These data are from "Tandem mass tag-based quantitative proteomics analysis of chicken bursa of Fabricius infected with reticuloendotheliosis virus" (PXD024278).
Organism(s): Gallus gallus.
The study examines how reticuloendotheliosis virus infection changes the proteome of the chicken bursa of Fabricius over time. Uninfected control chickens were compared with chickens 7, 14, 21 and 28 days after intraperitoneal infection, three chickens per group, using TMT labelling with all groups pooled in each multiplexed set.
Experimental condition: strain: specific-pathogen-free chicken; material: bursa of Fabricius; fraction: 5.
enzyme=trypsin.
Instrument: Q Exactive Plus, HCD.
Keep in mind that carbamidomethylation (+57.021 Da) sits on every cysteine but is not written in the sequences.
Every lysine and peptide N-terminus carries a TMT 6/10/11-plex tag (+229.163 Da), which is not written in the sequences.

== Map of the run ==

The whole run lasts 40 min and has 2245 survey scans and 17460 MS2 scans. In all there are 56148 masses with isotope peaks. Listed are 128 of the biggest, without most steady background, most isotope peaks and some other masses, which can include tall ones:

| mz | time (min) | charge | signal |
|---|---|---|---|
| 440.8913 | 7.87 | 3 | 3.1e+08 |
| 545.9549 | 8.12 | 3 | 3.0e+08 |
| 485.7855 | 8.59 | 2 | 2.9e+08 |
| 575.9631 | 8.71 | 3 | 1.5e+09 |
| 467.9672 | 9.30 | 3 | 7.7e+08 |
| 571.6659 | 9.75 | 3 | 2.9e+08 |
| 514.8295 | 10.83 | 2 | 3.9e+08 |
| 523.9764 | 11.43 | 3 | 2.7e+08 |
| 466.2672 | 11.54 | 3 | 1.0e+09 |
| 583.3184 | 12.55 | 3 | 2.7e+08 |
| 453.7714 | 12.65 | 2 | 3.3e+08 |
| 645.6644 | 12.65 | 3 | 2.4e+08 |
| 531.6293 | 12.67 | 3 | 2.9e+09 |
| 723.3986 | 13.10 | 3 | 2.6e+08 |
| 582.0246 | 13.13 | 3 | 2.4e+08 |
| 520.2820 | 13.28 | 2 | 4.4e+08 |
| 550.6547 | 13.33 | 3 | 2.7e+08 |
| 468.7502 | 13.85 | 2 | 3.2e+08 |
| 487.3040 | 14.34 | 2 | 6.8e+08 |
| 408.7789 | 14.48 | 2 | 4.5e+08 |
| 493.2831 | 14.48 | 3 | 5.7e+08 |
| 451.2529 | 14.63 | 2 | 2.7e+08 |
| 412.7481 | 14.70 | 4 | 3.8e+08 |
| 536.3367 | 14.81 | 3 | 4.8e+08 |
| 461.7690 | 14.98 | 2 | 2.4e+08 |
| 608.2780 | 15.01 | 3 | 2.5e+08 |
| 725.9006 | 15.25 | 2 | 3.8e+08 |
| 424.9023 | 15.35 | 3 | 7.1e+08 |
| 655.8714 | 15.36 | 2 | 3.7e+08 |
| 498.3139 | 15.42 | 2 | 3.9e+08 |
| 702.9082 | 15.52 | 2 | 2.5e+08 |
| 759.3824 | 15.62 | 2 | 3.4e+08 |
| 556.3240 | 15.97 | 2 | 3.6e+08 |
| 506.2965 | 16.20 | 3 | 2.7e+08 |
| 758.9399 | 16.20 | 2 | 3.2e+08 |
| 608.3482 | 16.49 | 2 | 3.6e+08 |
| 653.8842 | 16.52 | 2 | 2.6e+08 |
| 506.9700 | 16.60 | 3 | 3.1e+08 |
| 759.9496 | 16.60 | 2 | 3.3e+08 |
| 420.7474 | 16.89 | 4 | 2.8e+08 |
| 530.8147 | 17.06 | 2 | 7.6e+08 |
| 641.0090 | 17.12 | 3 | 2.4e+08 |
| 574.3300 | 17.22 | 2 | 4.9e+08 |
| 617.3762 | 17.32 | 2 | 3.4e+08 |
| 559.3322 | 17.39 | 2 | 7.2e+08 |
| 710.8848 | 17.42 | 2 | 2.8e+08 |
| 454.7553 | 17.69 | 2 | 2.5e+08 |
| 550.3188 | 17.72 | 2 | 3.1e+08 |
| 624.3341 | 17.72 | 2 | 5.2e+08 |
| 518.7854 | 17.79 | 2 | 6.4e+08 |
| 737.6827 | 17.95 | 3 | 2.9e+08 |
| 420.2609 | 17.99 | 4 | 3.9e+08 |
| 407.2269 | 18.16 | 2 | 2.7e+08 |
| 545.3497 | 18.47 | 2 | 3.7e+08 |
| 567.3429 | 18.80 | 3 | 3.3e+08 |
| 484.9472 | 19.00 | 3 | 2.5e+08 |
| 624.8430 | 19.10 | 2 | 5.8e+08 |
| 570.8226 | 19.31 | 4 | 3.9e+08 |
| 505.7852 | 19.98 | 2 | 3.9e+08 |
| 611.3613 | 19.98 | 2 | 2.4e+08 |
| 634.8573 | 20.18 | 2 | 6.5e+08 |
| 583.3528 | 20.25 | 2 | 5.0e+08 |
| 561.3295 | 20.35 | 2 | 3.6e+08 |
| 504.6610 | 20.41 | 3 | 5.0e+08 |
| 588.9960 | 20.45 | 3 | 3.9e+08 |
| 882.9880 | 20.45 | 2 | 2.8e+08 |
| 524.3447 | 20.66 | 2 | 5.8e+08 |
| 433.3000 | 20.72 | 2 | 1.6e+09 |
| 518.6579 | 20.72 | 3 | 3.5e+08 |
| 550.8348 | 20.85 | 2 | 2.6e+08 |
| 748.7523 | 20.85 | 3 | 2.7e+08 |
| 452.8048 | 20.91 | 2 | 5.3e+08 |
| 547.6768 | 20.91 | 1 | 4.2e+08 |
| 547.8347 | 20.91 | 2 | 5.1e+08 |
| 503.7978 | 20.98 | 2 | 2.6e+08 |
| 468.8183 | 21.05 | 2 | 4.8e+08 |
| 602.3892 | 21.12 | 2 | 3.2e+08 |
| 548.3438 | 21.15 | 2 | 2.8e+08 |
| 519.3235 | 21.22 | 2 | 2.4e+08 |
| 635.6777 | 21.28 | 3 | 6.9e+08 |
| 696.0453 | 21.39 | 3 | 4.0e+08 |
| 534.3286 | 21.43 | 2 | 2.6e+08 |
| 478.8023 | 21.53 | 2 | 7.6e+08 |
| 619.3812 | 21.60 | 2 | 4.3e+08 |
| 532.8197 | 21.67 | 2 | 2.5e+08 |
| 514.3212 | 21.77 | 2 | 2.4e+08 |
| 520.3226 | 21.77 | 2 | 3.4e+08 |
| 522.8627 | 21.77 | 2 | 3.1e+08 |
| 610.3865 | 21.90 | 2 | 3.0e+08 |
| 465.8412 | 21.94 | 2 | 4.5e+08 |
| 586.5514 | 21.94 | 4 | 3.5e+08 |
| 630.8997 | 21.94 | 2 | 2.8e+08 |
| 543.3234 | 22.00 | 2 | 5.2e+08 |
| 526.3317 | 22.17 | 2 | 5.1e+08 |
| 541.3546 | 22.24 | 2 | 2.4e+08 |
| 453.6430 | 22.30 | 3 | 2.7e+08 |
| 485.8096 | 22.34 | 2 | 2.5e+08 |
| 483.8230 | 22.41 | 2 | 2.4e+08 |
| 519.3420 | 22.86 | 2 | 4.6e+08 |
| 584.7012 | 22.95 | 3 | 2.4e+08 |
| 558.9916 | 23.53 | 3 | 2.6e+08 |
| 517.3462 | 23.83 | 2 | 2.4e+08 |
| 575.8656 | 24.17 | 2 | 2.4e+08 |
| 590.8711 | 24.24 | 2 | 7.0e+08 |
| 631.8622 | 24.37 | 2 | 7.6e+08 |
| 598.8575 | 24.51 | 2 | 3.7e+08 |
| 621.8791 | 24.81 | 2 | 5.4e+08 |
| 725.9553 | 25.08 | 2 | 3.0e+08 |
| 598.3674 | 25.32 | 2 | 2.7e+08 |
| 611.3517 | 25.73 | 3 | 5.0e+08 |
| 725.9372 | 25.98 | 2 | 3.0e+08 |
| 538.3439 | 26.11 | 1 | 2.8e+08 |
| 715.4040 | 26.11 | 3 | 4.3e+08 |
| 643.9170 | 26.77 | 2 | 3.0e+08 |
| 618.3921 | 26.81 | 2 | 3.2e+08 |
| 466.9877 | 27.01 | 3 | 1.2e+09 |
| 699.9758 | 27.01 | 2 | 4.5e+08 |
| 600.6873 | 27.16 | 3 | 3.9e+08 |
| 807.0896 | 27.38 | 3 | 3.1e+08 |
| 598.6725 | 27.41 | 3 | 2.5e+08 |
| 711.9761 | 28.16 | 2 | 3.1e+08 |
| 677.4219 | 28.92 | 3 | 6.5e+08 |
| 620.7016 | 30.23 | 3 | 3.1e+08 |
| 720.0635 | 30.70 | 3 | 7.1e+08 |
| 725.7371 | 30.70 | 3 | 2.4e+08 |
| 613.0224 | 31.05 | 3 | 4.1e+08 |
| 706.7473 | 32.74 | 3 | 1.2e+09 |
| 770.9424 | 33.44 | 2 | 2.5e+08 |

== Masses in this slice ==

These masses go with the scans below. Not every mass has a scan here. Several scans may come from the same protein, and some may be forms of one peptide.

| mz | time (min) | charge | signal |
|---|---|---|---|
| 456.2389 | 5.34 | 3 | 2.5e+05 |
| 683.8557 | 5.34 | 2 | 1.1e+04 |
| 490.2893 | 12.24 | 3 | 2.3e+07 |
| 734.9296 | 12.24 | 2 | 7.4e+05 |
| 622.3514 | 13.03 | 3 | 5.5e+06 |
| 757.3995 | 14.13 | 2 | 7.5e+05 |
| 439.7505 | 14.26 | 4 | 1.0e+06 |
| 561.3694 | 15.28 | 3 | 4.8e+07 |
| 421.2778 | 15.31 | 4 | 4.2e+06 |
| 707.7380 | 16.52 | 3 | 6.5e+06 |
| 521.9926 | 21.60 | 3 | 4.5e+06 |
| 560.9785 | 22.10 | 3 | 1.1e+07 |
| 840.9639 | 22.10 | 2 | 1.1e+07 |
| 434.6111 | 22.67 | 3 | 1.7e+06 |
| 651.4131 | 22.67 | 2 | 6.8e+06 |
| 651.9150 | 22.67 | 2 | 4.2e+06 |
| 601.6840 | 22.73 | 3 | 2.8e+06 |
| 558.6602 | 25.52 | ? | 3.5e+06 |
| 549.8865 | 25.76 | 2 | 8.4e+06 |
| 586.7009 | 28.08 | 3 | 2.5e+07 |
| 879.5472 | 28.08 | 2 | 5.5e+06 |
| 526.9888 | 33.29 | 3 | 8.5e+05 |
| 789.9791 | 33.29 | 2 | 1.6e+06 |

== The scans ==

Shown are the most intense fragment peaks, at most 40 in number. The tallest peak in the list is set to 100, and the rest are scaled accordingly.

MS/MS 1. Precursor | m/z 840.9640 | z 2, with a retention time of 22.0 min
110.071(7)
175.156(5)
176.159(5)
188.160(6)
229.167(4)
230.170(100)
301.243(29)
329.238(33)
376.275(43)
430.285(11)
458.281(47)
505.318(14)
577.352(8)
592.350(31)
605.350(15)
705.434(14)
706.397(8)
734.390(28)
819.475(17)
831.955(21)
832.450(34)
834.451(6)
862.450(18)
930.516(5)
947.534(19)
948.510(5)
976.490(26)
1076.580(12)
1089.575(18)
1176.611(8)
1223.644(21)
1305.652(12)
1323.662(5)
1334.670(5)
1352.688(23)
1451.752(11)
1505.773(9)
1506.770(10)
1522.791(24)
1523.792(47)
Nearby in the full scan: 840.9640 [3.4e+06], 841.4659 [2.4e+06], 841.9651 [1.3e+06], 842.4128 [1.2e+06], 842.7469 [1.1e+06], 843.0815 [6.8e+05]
Top candidate: VEFEQNLSEK [very high, 99%]
Protein: MICOS complex subunit MIC60 (IMMT, A0A8V0Z4N2)
Identified fragments: {"230.170": "whole tag", "301.243": "a1", "329.238": "b1", "376.275": "y1", "430.285": "a2", "458.281": "b2", "505.318": "y2", "577.352": "a3", "592.350": "y3", "605.350": "b3", "705.434": "y4", "706.397": "a4", "734.390": "b4", "819.475": "y5", "831.955": "precursor-H2O 2+", "832.450": "precursor-NH3 2+", "834.451": "a5", "862.450": "b5", "930.516": "y6-NH3", "947.534": "y6", "976.490": "b6", "1076.580": "y7", "1089.575": "b7", "1176.611": "b8", "1223.644": "y8", "1305.652": "b9", "1334.670": "y9-H2O", "1352.688": "y9"}

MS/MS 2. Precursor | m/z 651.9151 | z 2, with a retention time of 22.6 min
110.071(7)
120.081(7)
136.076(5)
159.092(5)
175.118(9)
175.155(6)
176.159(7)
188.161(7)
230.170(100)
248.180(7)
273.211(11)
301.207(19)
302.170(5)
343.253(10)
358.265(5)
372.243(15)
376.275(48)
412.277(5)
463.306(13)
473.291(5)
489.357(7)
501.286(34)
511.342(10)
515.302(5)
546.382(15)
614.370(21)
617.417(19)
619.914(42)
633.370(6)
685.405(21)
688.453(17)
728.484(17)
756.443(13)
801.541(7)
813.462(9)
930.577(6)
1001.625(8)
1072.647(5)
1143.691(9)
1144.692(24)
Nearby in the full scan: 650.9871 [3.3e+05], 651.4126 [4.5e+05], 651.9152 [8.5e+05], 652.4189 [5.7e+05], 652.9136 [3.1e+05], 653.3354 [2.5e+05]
Top candidate: AAELAAGLK as its M+1 isotope [very high, 99%]
Protein: MMS19 nucleotide excision repair protein (MMS19, A0A8V0ZLK5)
Identified fragments: {"230.170": "whole tag", "273.211": "a1", "301.207": "b1", "358.265": "y1-H2O", "372.243": "b2", "376.275": "y1", "473.291": "a3", "489.357": "y2", "501.286": "b3", "546.382": "y3", "614.370": "b4", "617.417": "y4", "685.405": "b5", "688.453": "y5", "756.443": "b6", "801.541": "y6", "813.462": "b7", "930.577": "y7", "1001.625": "y8"}

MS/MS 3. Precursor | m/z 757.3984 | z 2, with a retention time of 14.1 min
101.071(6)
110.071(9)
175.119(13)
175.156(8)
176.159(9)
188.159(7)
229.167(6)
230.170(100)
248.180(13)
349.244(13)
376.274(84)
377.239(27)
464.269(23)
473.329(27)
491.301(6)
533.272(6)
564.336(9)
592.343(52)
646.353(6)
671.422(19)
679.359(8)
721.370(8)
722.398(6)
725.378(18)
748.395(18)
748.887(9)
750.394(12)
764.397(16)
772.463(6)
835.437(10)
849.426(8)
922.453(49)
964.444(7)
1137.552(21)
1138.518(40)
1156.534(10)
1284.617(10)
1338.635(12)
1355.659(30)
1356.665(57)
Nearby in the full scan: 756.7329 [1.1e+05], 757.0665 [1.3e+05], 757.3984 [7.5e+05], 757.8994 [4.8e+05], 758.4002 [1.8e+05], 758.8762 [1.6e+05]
Top candidate: FSQSAGDTDK [very high, 99%]
Protein: Transcription initiation factor TFIID subunit (TAF1, A0A8V0YZ12)
Identified fragments: {"101.071": "imm. Q", "230.170": "whole tag", "349.244": "a1", "376.274": "y1", "377.239": "b1", "464.269": "b2", "491.301": "y2", "564.336": "a3", "592.343": "y3", "679.359": "b4", "722.398": "a5", "748.395": "precursor-H2O 2+", "748.887": "precursor-NH3 2+", "750.394": "b5", "764.397": "y5", "835.437": "y6", "922.453": "b7", "1137.552": "y9", "1138.518": "b9"}

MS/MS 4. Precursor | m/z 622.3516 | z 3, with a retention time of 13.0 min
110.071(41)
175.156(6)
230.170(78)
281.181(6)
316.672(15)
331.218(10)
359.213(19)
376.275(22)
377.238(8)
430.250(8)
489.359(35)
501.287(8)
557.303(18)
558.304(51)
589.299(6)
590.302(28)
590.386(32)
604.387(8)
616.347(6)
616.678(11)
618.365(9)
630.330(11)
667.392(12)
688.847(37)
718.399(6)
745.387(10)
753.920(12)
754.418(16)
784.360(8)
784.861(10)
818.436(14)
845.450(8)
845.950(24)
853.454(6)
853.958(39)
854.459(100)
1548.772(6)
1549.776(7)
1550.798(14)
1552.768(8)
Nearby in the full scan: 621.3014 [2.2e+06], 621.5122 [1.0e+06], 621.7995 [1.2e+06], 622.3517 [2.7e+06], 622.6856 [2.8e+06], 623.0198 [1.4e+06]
Top candidate: EAAENCKDIK [very high, 99%]
Protein: Isocitrate dehydrogenase [NAD] subunit, mitochondrial (RCJMB04_31a13, Q5ZI29)
Identified fragments: {"230.170": "whole tag", "331.218": "a1", "359.213": "b1", "376.275": "y1", "430.250": "b2", "489.359": "y2", "501.287": "b3", "604.387": "y3", "616.347": "precursor-H2O 3+", "616.678": "precursor-NH3 3+", "618.365": "y6 2+", "630.330": "b4", "688.847": "b8 2+", "718.399": "y8 2+", "745.387": "b9 2+", "753.920": "y9 2+", "754.418": "y9 2+ iso1"}

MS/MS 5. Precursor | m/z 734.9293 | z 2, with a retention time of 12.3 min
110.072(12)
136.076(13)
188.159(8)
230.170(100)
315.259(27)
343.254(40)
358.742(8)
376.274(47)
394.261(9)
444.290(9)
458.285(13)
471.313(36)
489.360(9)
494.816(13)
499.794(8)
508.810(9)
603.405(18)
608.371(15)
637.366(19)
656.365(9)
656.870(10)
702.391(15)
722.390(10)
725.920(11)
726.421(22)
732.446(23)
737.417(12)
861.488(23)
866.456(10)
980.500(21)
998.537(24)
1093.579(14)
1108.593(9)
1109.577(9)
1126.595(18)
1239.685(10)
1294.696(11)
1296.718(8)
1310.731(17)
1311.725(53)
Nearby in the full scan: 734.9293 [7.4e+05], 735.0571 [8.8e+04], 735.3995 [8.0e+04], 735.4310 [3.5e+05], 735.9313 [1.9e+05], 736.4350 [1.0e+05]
Top candidate: IQHEENIK [very high, 99%]
Protein: Protein GOLM2 (CASC4, A0A1D5PFD3)
Identified fragments: {"110.072": "imm. H", "230.170": "whole tag", "315.259": "a1", "343.254": "b1", "376.274": "y1", "471.313": "b2", "489.360": "y2", "603.405": "y3", "608.371": "b3", "725.920": "precursor-H2O 2+", "726.421": "precursor-NH3 2+", "732.446": "y4", "737.417": "b4", "861.488": "y5", "866.456": "b5", "980.500": "b6", "1093.579": "b7", "1108.593": "y7-H2O", "1109.577": "y7-NH3", "1126.595": "y7"}

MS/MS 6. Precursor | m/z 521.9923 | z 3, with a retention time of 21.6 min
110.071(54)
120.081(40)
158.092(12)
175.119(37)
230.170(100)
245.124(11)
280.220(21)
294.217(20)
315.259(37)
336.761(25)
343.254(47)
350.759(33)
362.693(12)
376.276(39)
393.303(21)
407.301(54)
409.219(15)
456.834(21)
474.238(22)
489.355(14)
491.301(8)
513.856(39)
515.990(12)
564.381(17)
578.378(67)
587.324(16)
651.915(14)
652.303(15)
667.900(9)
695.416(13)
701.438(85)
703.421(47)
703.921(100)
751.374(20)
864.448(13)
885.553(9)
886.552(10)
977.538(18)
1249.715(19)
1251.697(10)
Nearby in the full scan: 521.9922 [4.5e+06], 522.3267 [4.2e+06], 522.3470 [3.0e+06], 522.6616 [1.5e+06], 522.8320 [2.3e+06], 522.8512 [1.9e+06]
Top candidate: KLLVNEFSR [very high, 99%]
Protein: Stem-loop binding protein (SLBP, A0A8V0YQD1)
Identified fragments: {"120.081": "imm. F", "158.092": "y1-NH3", "175.119": "y1", "230.170": "whole tag", "245.124": "y2-NH3", "294.217": "b1 2+", "350.759": "b2 2+", "407.301": "b3 2+", "409.219": "y3", "456.834": "b4 2+", "513.856": "b5 2+", "515.990": "precursor-H2O 3+", "578.378": "b6 2+", "651.915": "b7 2+", "652.303": "y5", "751.374": "y6", "864.448": "y7", "977.538": "y8"}

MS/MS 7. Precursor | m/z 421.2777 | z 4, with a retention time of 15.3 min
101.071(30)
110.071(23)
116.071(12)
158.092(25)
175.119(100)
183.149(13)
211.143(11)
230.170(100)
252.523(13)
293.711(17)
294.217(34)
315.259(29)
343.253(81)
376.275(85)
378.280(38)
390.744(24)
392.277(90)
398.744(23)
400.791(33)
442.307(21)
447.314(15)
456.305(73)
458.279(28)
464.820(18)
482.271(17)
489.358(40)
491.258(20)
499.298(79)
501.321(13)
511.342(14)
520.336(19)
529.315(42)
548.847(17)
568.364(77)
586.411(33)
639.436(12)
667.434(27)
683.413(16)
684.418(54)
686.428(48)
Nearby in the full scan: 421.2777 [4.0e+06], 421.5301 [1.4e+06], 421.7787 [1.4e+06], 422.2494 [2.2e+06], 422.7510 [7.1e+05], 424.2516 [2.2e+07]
Top candidate: KPVQQGPLK [very high, 99%]
Protein: MICOS complex subunit MIC60 (IMMT, A0A8V0Z4N2)
Identified fragments: {"101.071": "imm. Q", "230.170": "whole tag", "293.711": "y3 2+", "294.217": "b1 2+", "376.275": "y1", "392.277": "b3 2+", "456.305": "b4 2+", "489.358": "y2", "520.336": "b5 2+", "548.847": "b6 2+", "586.411": "y3"}

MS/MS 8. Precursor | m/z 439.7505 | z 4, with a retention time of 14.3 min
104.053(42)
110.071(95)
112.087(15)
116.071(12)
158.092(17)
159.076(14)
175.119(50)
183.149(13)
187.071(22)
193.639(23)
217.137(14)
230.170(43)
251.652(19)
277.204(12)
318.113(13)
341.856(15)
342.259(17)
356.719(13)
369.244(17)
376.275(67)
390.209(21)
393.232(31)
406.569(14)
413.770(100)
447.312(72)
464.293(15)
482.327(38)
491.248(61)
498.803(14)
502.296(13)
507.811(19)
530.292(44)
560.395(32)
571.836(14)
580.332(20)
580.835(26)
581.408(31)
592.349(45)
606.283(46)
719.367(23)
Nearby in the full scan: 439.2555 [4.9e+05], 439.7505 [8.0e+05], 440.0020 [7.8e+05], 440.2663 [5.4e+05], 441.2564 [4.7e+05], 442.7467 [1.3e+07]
Top candidate: YHPLSSHLTDK [high, 90%]
Protein: MMS19 nucleotide excision repair protein (MMS19, A0A8V0ZLK5)
Identified fragments: {"110.071": "imm. H", "230.170": "whole tag", "376.275": "y1", "393.232": "b1", "502.296": "a2", "530.292": "b2", "592.349": "y3"}

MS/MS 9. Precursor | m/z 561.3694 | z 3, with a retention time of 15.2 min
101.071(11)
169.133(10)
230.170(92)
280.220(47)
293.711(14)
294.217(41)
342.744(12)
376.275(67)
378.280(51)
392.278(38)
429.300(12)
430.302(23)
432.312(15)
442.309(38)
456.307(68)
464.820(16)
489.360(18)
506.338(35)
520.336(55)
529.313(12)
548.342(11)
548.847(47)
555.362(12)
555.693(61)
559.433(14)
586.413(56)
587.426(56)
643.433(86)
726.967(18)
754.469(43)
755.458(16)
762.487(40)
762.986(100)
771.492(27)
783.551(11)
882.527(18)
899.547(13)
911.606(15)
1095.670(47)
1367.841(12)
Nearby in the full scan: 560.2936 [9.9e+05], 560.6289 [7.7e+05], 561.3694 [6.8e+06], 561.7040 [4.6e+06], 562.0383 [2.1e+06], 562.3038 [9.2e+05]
Same neutral mass as scan 7, at another charge and at about the same time. The peaks in common include scan 7's b3 2+, b4 2+, b5 2+, b6 2+, y1, y2, y3 and y3 2+.
Top candidate: KPVQQGPLK [very high, 99%]
Protein: MICOS complex subunit MIC60 (IMMT, A0A8V0Z4N2)
Identified fragments: {"101.071": "imm. Q", "230.170": "whole tag", "293.711": "y3 2+", "294.217": "b1 2+", "342.744": "b2 2+", "376.275": "y1", "392.278": "b3 2+", "456.307": "b4 2+", "489.360": "y2", "520.336": "b5 2+", "548.342": "y8 2+", "548.847": "b6 2+", "555.362": "precursor-H2O 3+", "555.693": "precursor-NH3 3+", "559.433": "a1", "586.413": "y3", "587.426": "b1", "643.433": "y4", "754.469": "y5-NH3", "771.492": "y5", "783.551": "b3", "882.527": "y6-NH3", "899.547": "y6", "911.606": "b4", "1095.670": "y8"}

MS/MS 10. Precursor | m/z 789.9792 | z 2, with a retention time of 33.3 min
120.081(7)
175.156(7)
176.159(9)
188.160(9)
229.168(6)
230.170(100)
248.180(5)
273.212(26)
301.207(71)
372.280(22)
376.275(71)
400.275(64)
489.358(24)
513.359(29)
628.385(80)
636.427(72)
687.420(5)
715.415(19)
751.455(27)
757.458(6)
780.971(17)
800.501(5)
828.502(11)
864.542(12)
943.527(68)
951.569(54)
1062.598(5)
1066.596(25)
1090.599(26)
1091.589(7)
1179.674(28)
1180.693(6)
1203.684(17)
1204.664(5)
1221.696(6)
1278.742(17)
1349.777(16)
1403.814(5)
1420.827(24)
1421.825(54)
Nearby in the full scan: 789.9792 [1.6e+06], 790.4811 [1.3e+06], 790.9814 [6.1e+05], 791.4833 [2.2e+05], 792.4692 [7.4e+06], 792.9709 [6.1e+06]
Top candidate: AVIDSLDFLK [very high, 99%]
Protein: Nonsense-mediated mRNA decay factor (SMG5, A0A8V1AHX0)
Identified fragments: {"120.081": "imm. F", "230.170": "whole tag", "273.212": "a1", "301.207": "b1", "372.280": "a2", "376.275": "y1", "400.275": "b2", "489.358": "y2", "513.359": "b3", "628.385": "b4", "636.427": "y3", "687.420": "a5", "715.415": "b5", "751.455": "y4", "780.971": "precursor-H2O 2+", "800.501": "a6", "828.502": "b6", "864.542": "y5", "943.527": "b7", "951.569": "y6", "1062.598": "a8", "1066.596": "y7", "1090.599": "b8", "1179.674": "y8", "1203.684": "b9", "1278.742": "y9"}

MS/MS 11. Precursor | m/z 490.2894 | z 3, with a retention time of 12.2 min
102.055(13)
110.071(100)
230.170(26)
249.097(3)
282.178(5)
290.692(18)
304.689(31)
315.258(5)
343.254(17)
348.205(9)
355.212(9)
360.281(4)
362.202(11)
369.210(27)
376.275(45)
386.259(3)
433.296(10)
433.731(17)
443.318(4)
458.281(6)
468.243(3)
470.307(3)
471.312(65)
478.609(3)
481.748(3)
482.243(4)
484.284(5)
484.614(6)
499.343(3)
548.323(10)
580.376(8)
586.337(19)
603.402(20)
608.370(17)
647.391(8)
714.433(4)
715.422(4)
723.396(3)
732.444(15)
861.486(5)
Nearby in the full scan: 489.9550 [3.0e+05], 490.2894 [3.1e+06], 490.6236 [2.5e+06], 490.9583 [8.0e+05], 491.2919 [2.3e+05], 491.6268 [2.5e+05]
Same neutral mass as scan 5, at another charge and at about the same time. The peaks in common include scan 5's b1, b2, b3, y1, y3, y4 and y5.
Top candidate: IQHEENIK [very high, 99%]
Protein: Protein GOLM2 (CASC4, A0A1D5PFD3)
Identified fragments: {"102.055": "imm. E", "110.071": "imm. H", "230.170": "whole tag", "304.689": "b3 2+", "315.258": "a1", "343.254": "b1", "369.210": "b4 2+", "376.275": "y1", "433.731": "b5 2+", "443.318": "a2", "471.312": "b2", "481.748": "b6-H2O 2+", "482.243": "b6-NH3 2+", "484.284": "precursor-H2O 3+", "484.614": "precursor-NH3 3+", "580.376": "a3", "603.402": "y3", "608.370": "b3", "714.433": "y4-H2O", "715.422": "y4-NH3", "732.444": "y4", "861.486": "y5"}

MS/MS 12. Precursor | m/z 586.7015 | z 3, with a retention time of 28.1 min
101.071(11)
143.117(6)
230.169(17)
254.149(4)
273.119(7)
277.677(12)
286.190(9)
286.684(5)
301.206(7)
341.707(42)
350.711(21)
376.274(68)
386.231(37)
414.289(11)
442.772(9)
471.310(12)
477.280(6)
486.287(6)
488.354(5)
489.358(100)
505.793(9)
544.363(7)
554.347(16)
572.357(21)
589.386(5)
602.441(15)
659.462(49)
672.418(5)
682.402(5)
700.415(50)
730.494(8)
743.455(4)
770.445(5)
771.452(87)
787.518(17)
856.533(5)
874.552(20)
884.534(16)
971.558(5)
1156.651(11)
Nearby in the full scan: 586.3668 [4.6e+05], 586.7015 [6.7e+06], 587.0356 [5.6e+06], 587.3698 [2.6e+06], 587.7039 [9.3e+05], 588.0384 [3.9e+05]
Top candidate: AIGTQALSGAGILK [very high, 99%]
Protein: Sorting nexin-1 (SNX1, A0A1L1S0C5)
Identified fragments: {"101.071": "imm. Q", "230.169": "whole tag", "273.119": "int(SGAG)", "301.206": "b1", "376.274": "y1", "414.289": "b2", "471.310": "b3", "489.358": "y2", "544.363": "a4", "554.347": "b4-H2O", "572.357": "b4", "602.441": "y3", "659.462": "y4", "672.418": "a5", "682.402": "b5-H2O", "700.415": "b5", "730.494": "y5", "743.455": "a6", "771.452": "b6", "787.518": "y6", "856.533": "y7-H2O", "874.552": "y7", "884.534": "b7", "971.558": "b8", "1156.651": "b11"}

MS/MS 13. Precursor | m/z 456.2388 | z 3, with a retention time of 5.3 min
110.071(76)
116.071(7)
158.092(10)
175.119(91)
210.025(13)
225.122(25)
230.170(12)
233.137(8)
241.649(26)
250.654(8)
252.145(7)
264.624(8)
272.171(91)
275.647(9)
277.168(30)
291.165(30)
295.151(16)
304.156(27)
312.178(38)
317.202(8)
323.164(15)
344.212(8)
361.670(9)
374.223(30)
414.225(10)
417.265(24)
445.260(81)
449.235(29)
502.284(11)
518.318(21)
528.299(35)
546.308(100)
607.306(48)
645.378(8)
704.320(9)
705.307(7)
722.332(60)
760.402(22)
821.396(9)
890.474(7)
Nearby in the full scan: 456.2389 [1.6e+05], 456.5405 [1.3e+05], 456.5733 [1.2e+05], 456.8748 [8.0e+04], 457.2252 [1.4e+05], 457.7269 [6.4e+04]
Top candidate: SGATVDGTHHR [very high, 99%]
Protein: POC1 centriolar protein homolog A (POC1A, A0A8V1AH04)
Identified fragments: {"110.071": "imm. H", "158.092": "y1-NH3", "175.119": "y1", "225.122": "y3 2+", "230.170": "whole tag", "275.647": "y4 2+", "295.151": "y2-NH3", "304.156": "y5 2+", "312.178": "y2", "317.202": "b1", "361.670": "y6 2+", "374.223": "b2", "417.265": "a3", "445.260": "b3", "449.235": "y3", "528.299": "b4-H2O", "546.308": "b4", "607.306": "y5", "645.378": "b5", "704.320": "y6-H2O", "705.307": "y6-NH3", "722.332": "y6", "760.402": "b6", "821.396": "y7"}

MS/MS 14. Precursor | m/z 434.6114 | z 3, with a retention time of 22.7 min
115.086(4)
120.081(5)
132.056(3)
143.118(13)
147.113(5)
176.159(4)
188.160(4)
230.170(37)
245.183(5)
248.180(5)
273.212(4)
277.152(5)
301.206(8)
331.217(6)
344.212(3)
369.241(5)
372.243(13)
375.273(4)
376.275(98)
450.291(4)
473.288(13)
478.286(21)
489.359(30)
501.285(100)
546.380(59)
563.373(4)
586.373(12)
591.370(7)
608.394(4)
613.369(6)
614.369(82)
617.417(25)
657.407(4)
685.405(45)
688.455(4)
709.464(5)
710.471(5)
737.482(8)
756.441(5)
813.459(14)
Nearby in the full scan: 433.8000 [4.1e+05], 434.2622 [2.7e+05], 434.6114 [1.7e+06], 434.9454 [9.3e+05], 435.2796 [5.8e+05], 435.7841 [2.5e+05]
Top candidate: AAELAAGLK [very high, 99%]
Protein: MMS19 nucleotide excision repair protein (MMS19, A0A8V0ZLK5)
Identified fragments: {"230.170": "whole tag", "245.183": "y2 2+", "273.212": "a1", "301.206": "b1", "372.243": "b2", "376.275": "y1", "473.288": "a3", "489.359": "y2", "501.285": "b3", "546.380": "y3", "586.373": "a4", "614.369": "b4", "617.417": "y4", "657.407": "a5", "685.405": "b5", "688.455": "y5", "756.441": "b6", "813.459": "b7"}

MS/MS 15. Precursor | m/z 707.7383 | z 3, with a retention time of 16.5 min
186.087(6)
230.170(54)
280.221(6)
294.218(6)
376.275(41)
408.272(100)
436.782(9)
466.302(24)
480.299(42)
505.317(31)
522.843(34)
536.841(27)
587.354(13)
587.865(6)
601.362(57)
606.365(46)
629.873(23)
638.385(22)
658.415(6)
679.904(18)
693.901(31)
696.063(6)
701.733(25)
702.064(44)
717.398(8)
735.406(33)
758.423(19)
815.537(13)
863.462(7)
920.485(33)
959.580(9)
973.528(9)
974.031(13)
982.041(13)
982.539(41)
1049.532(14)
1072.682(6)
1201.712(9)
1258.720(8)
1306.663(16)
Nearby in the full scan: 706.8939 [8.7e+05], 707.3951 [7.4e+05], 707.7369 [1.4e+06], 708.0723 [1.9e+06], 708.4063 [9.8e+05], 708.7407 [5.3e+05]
Top candidate: KLDGSLEGQETEK [very high, 99%]
Protein: MICAL like 2 (MICALL2, A0A8V0ZAV0)
Identified fragments: {"186.087": "int(GQ)", "230.170": "whole tag", "294.218": "b1 2+", "376.275": "y1", "408.272": "b3 2+", "436.782": "b4 2+", "480.299": "b5 2+", "505.317": "y2", "536.841": "b6 2+", "601.362": "b7 2+", "606.365": "y3", "629.873": "b8 2+", "693.901": "b9 2+", "701.733": "precursor-H2O 3+", "702.064": "precursor-NH3 3+", "717.398": "y4-H2O", "735.406": "y4", "758.423": "b10 2+", "815.537": "b3", "863.462": "y5", "920.485": "y6", "1049.532": "y7", "1072.682": "b6", "1201.712": "b7", "1306.663": "y10"}

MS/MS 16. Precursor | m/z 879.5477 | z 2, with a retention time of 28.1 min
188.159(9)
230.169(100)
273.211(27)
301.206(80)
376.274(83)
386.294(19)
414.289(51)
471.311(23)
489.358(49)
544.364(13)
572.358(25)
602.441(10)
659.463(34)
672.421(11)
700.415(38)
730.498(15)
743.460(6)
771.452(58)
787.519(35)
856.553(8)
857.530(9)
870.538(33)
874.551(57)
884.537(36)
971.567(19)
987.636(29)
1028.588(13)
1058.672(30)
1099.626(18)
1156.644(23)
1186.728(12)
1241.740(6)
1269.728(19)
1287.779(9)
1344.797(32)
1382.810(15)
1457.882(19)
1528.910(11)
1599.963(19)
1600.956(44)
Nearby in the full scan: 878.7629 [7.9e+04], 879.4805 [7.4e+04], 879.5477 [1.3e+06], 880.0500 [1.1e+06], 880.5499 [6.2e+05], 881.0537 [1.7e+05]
Same neutral mass as scan 12, in a different charge state and at about the same time. Recurring here: that scan's b11, y1, y2, y3, y4, y5, y6 and y7.
Top candidate: AIGTQALSGAGILK [very high, 99%]
Protein: Sorting nexin-1 (SNX1, A0A1L1S0C5)
Identified fragments: {"230.169": "whole tag", "273.211": "a1", "301.206": "b1", "376.274": "y1", "386.294": "a2", "414.289": "b2", "471.311": "b3", "489.358": "y2", "544.364": "a4", "572.358": "b4", "602.441": "y3", "659.463": "y4", "672.421": "a5", "700.415": "b5", "730.498": "y5", "743.460": "a6", "771.452": "b6", "787.519": "y6", "857.530": "y7-NH3", "870.538": "precursor-H2O 2+", "874.551": "y7", "884.537": "b7", "971.567": "b8", "987.636": "y8", "1028.588": "b9", "1058.672": "y9", "1099.626": "b10", "1156.644": "b11", "1186.728": "y10", "1241.740": "a12", "1269.728": "b12", "1287.779": "y11", "1344.797": "y12", "1382.810": "b13", "1457.882": "y13"}

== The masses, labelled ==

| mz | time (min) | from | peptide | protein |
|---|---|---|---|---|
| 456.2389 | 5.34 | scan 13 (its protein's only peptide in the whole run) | SGATVDGTHHR | POC1A (rests on one peptide) |
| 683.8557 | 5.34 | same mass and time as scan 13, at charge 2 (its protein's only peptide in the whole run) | SGATVDGTHHR | POC1A (rests on one peptide) |
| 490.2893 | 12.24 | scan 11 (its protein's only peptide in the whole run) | IQHEENIK | CASC4 (rests on one peptide) |
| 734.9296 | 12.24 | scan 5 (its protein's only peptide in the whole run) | IQHEENIK | CASC4 (rests on one peptide) |
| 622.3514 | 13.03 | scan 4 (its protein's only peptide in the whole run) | EAAENCKDIK | Isocitrate dehydrogenase [NAD] subunit, mitochondrial (Q5ZI29) (rests on one peptide) |
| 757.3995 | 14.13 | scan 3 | FSQSAGDTDK | TAF1 |
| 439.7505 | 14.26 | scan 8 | YHPLSSHLTDK | MMS19 |
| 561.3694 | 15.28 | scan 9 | KPVQQGPLK | IMMT |
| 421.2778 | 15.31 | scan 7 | KPVQQGPLK | IMMT |
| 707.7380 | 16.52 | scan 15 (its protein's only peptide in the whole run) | KLDGSLEGQETEK | MICALL2 (rests on one peptide) |
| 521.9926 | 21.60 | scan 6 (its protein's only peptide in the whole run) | KLLVNEFSR | SLBP (rests on one peptide) |
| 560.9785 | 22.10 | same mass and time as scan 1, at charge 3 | VEFEQNLSEK | IMMT |
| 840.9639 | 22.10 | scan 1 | VEFEQNLSEK | IMMT |
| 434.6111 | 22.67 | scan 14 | AAELAAGLK | MMS19 |
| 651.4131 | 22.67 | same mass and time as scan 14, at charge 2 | AAELAAGLK | MMS19 |
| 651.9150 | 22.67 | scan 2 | AAELAAGLK as its M+1 isotope | MMS19 |
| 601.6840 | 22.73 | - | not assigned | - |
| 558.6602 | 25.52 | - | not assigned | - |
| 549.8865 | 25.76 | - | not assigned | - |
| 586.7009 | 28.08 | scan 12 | AIGTQALSGAGILK | SNX1 |
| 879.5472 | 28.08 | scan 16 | AIGTQALSGAGILK | SNX1 |
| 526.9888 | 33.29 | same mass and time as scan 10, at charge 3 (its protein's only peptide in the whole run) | AVIDSLDFLK | SMG5 (rests on one peptide) |
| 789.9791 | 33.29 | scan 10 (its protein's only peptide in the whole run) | AVIDSLDFLK | SMG5 (rests on one peptide) |

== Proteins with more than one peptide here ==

- Scans 1, 7 and 9: 2 peptides of MICOS complex subunit MIC60 (IMMT, A0A8V0Z4N2). These scans cover residues 103-111 and 494-503 of its 742 residues.
- Scans 2, 8 and 14: 2 peptides of MMS19 nucleotide excision repair protein (MMS19, A0A8V0ZLK5). These scans cover residues 24-32 and 805-815 of its 997 residues.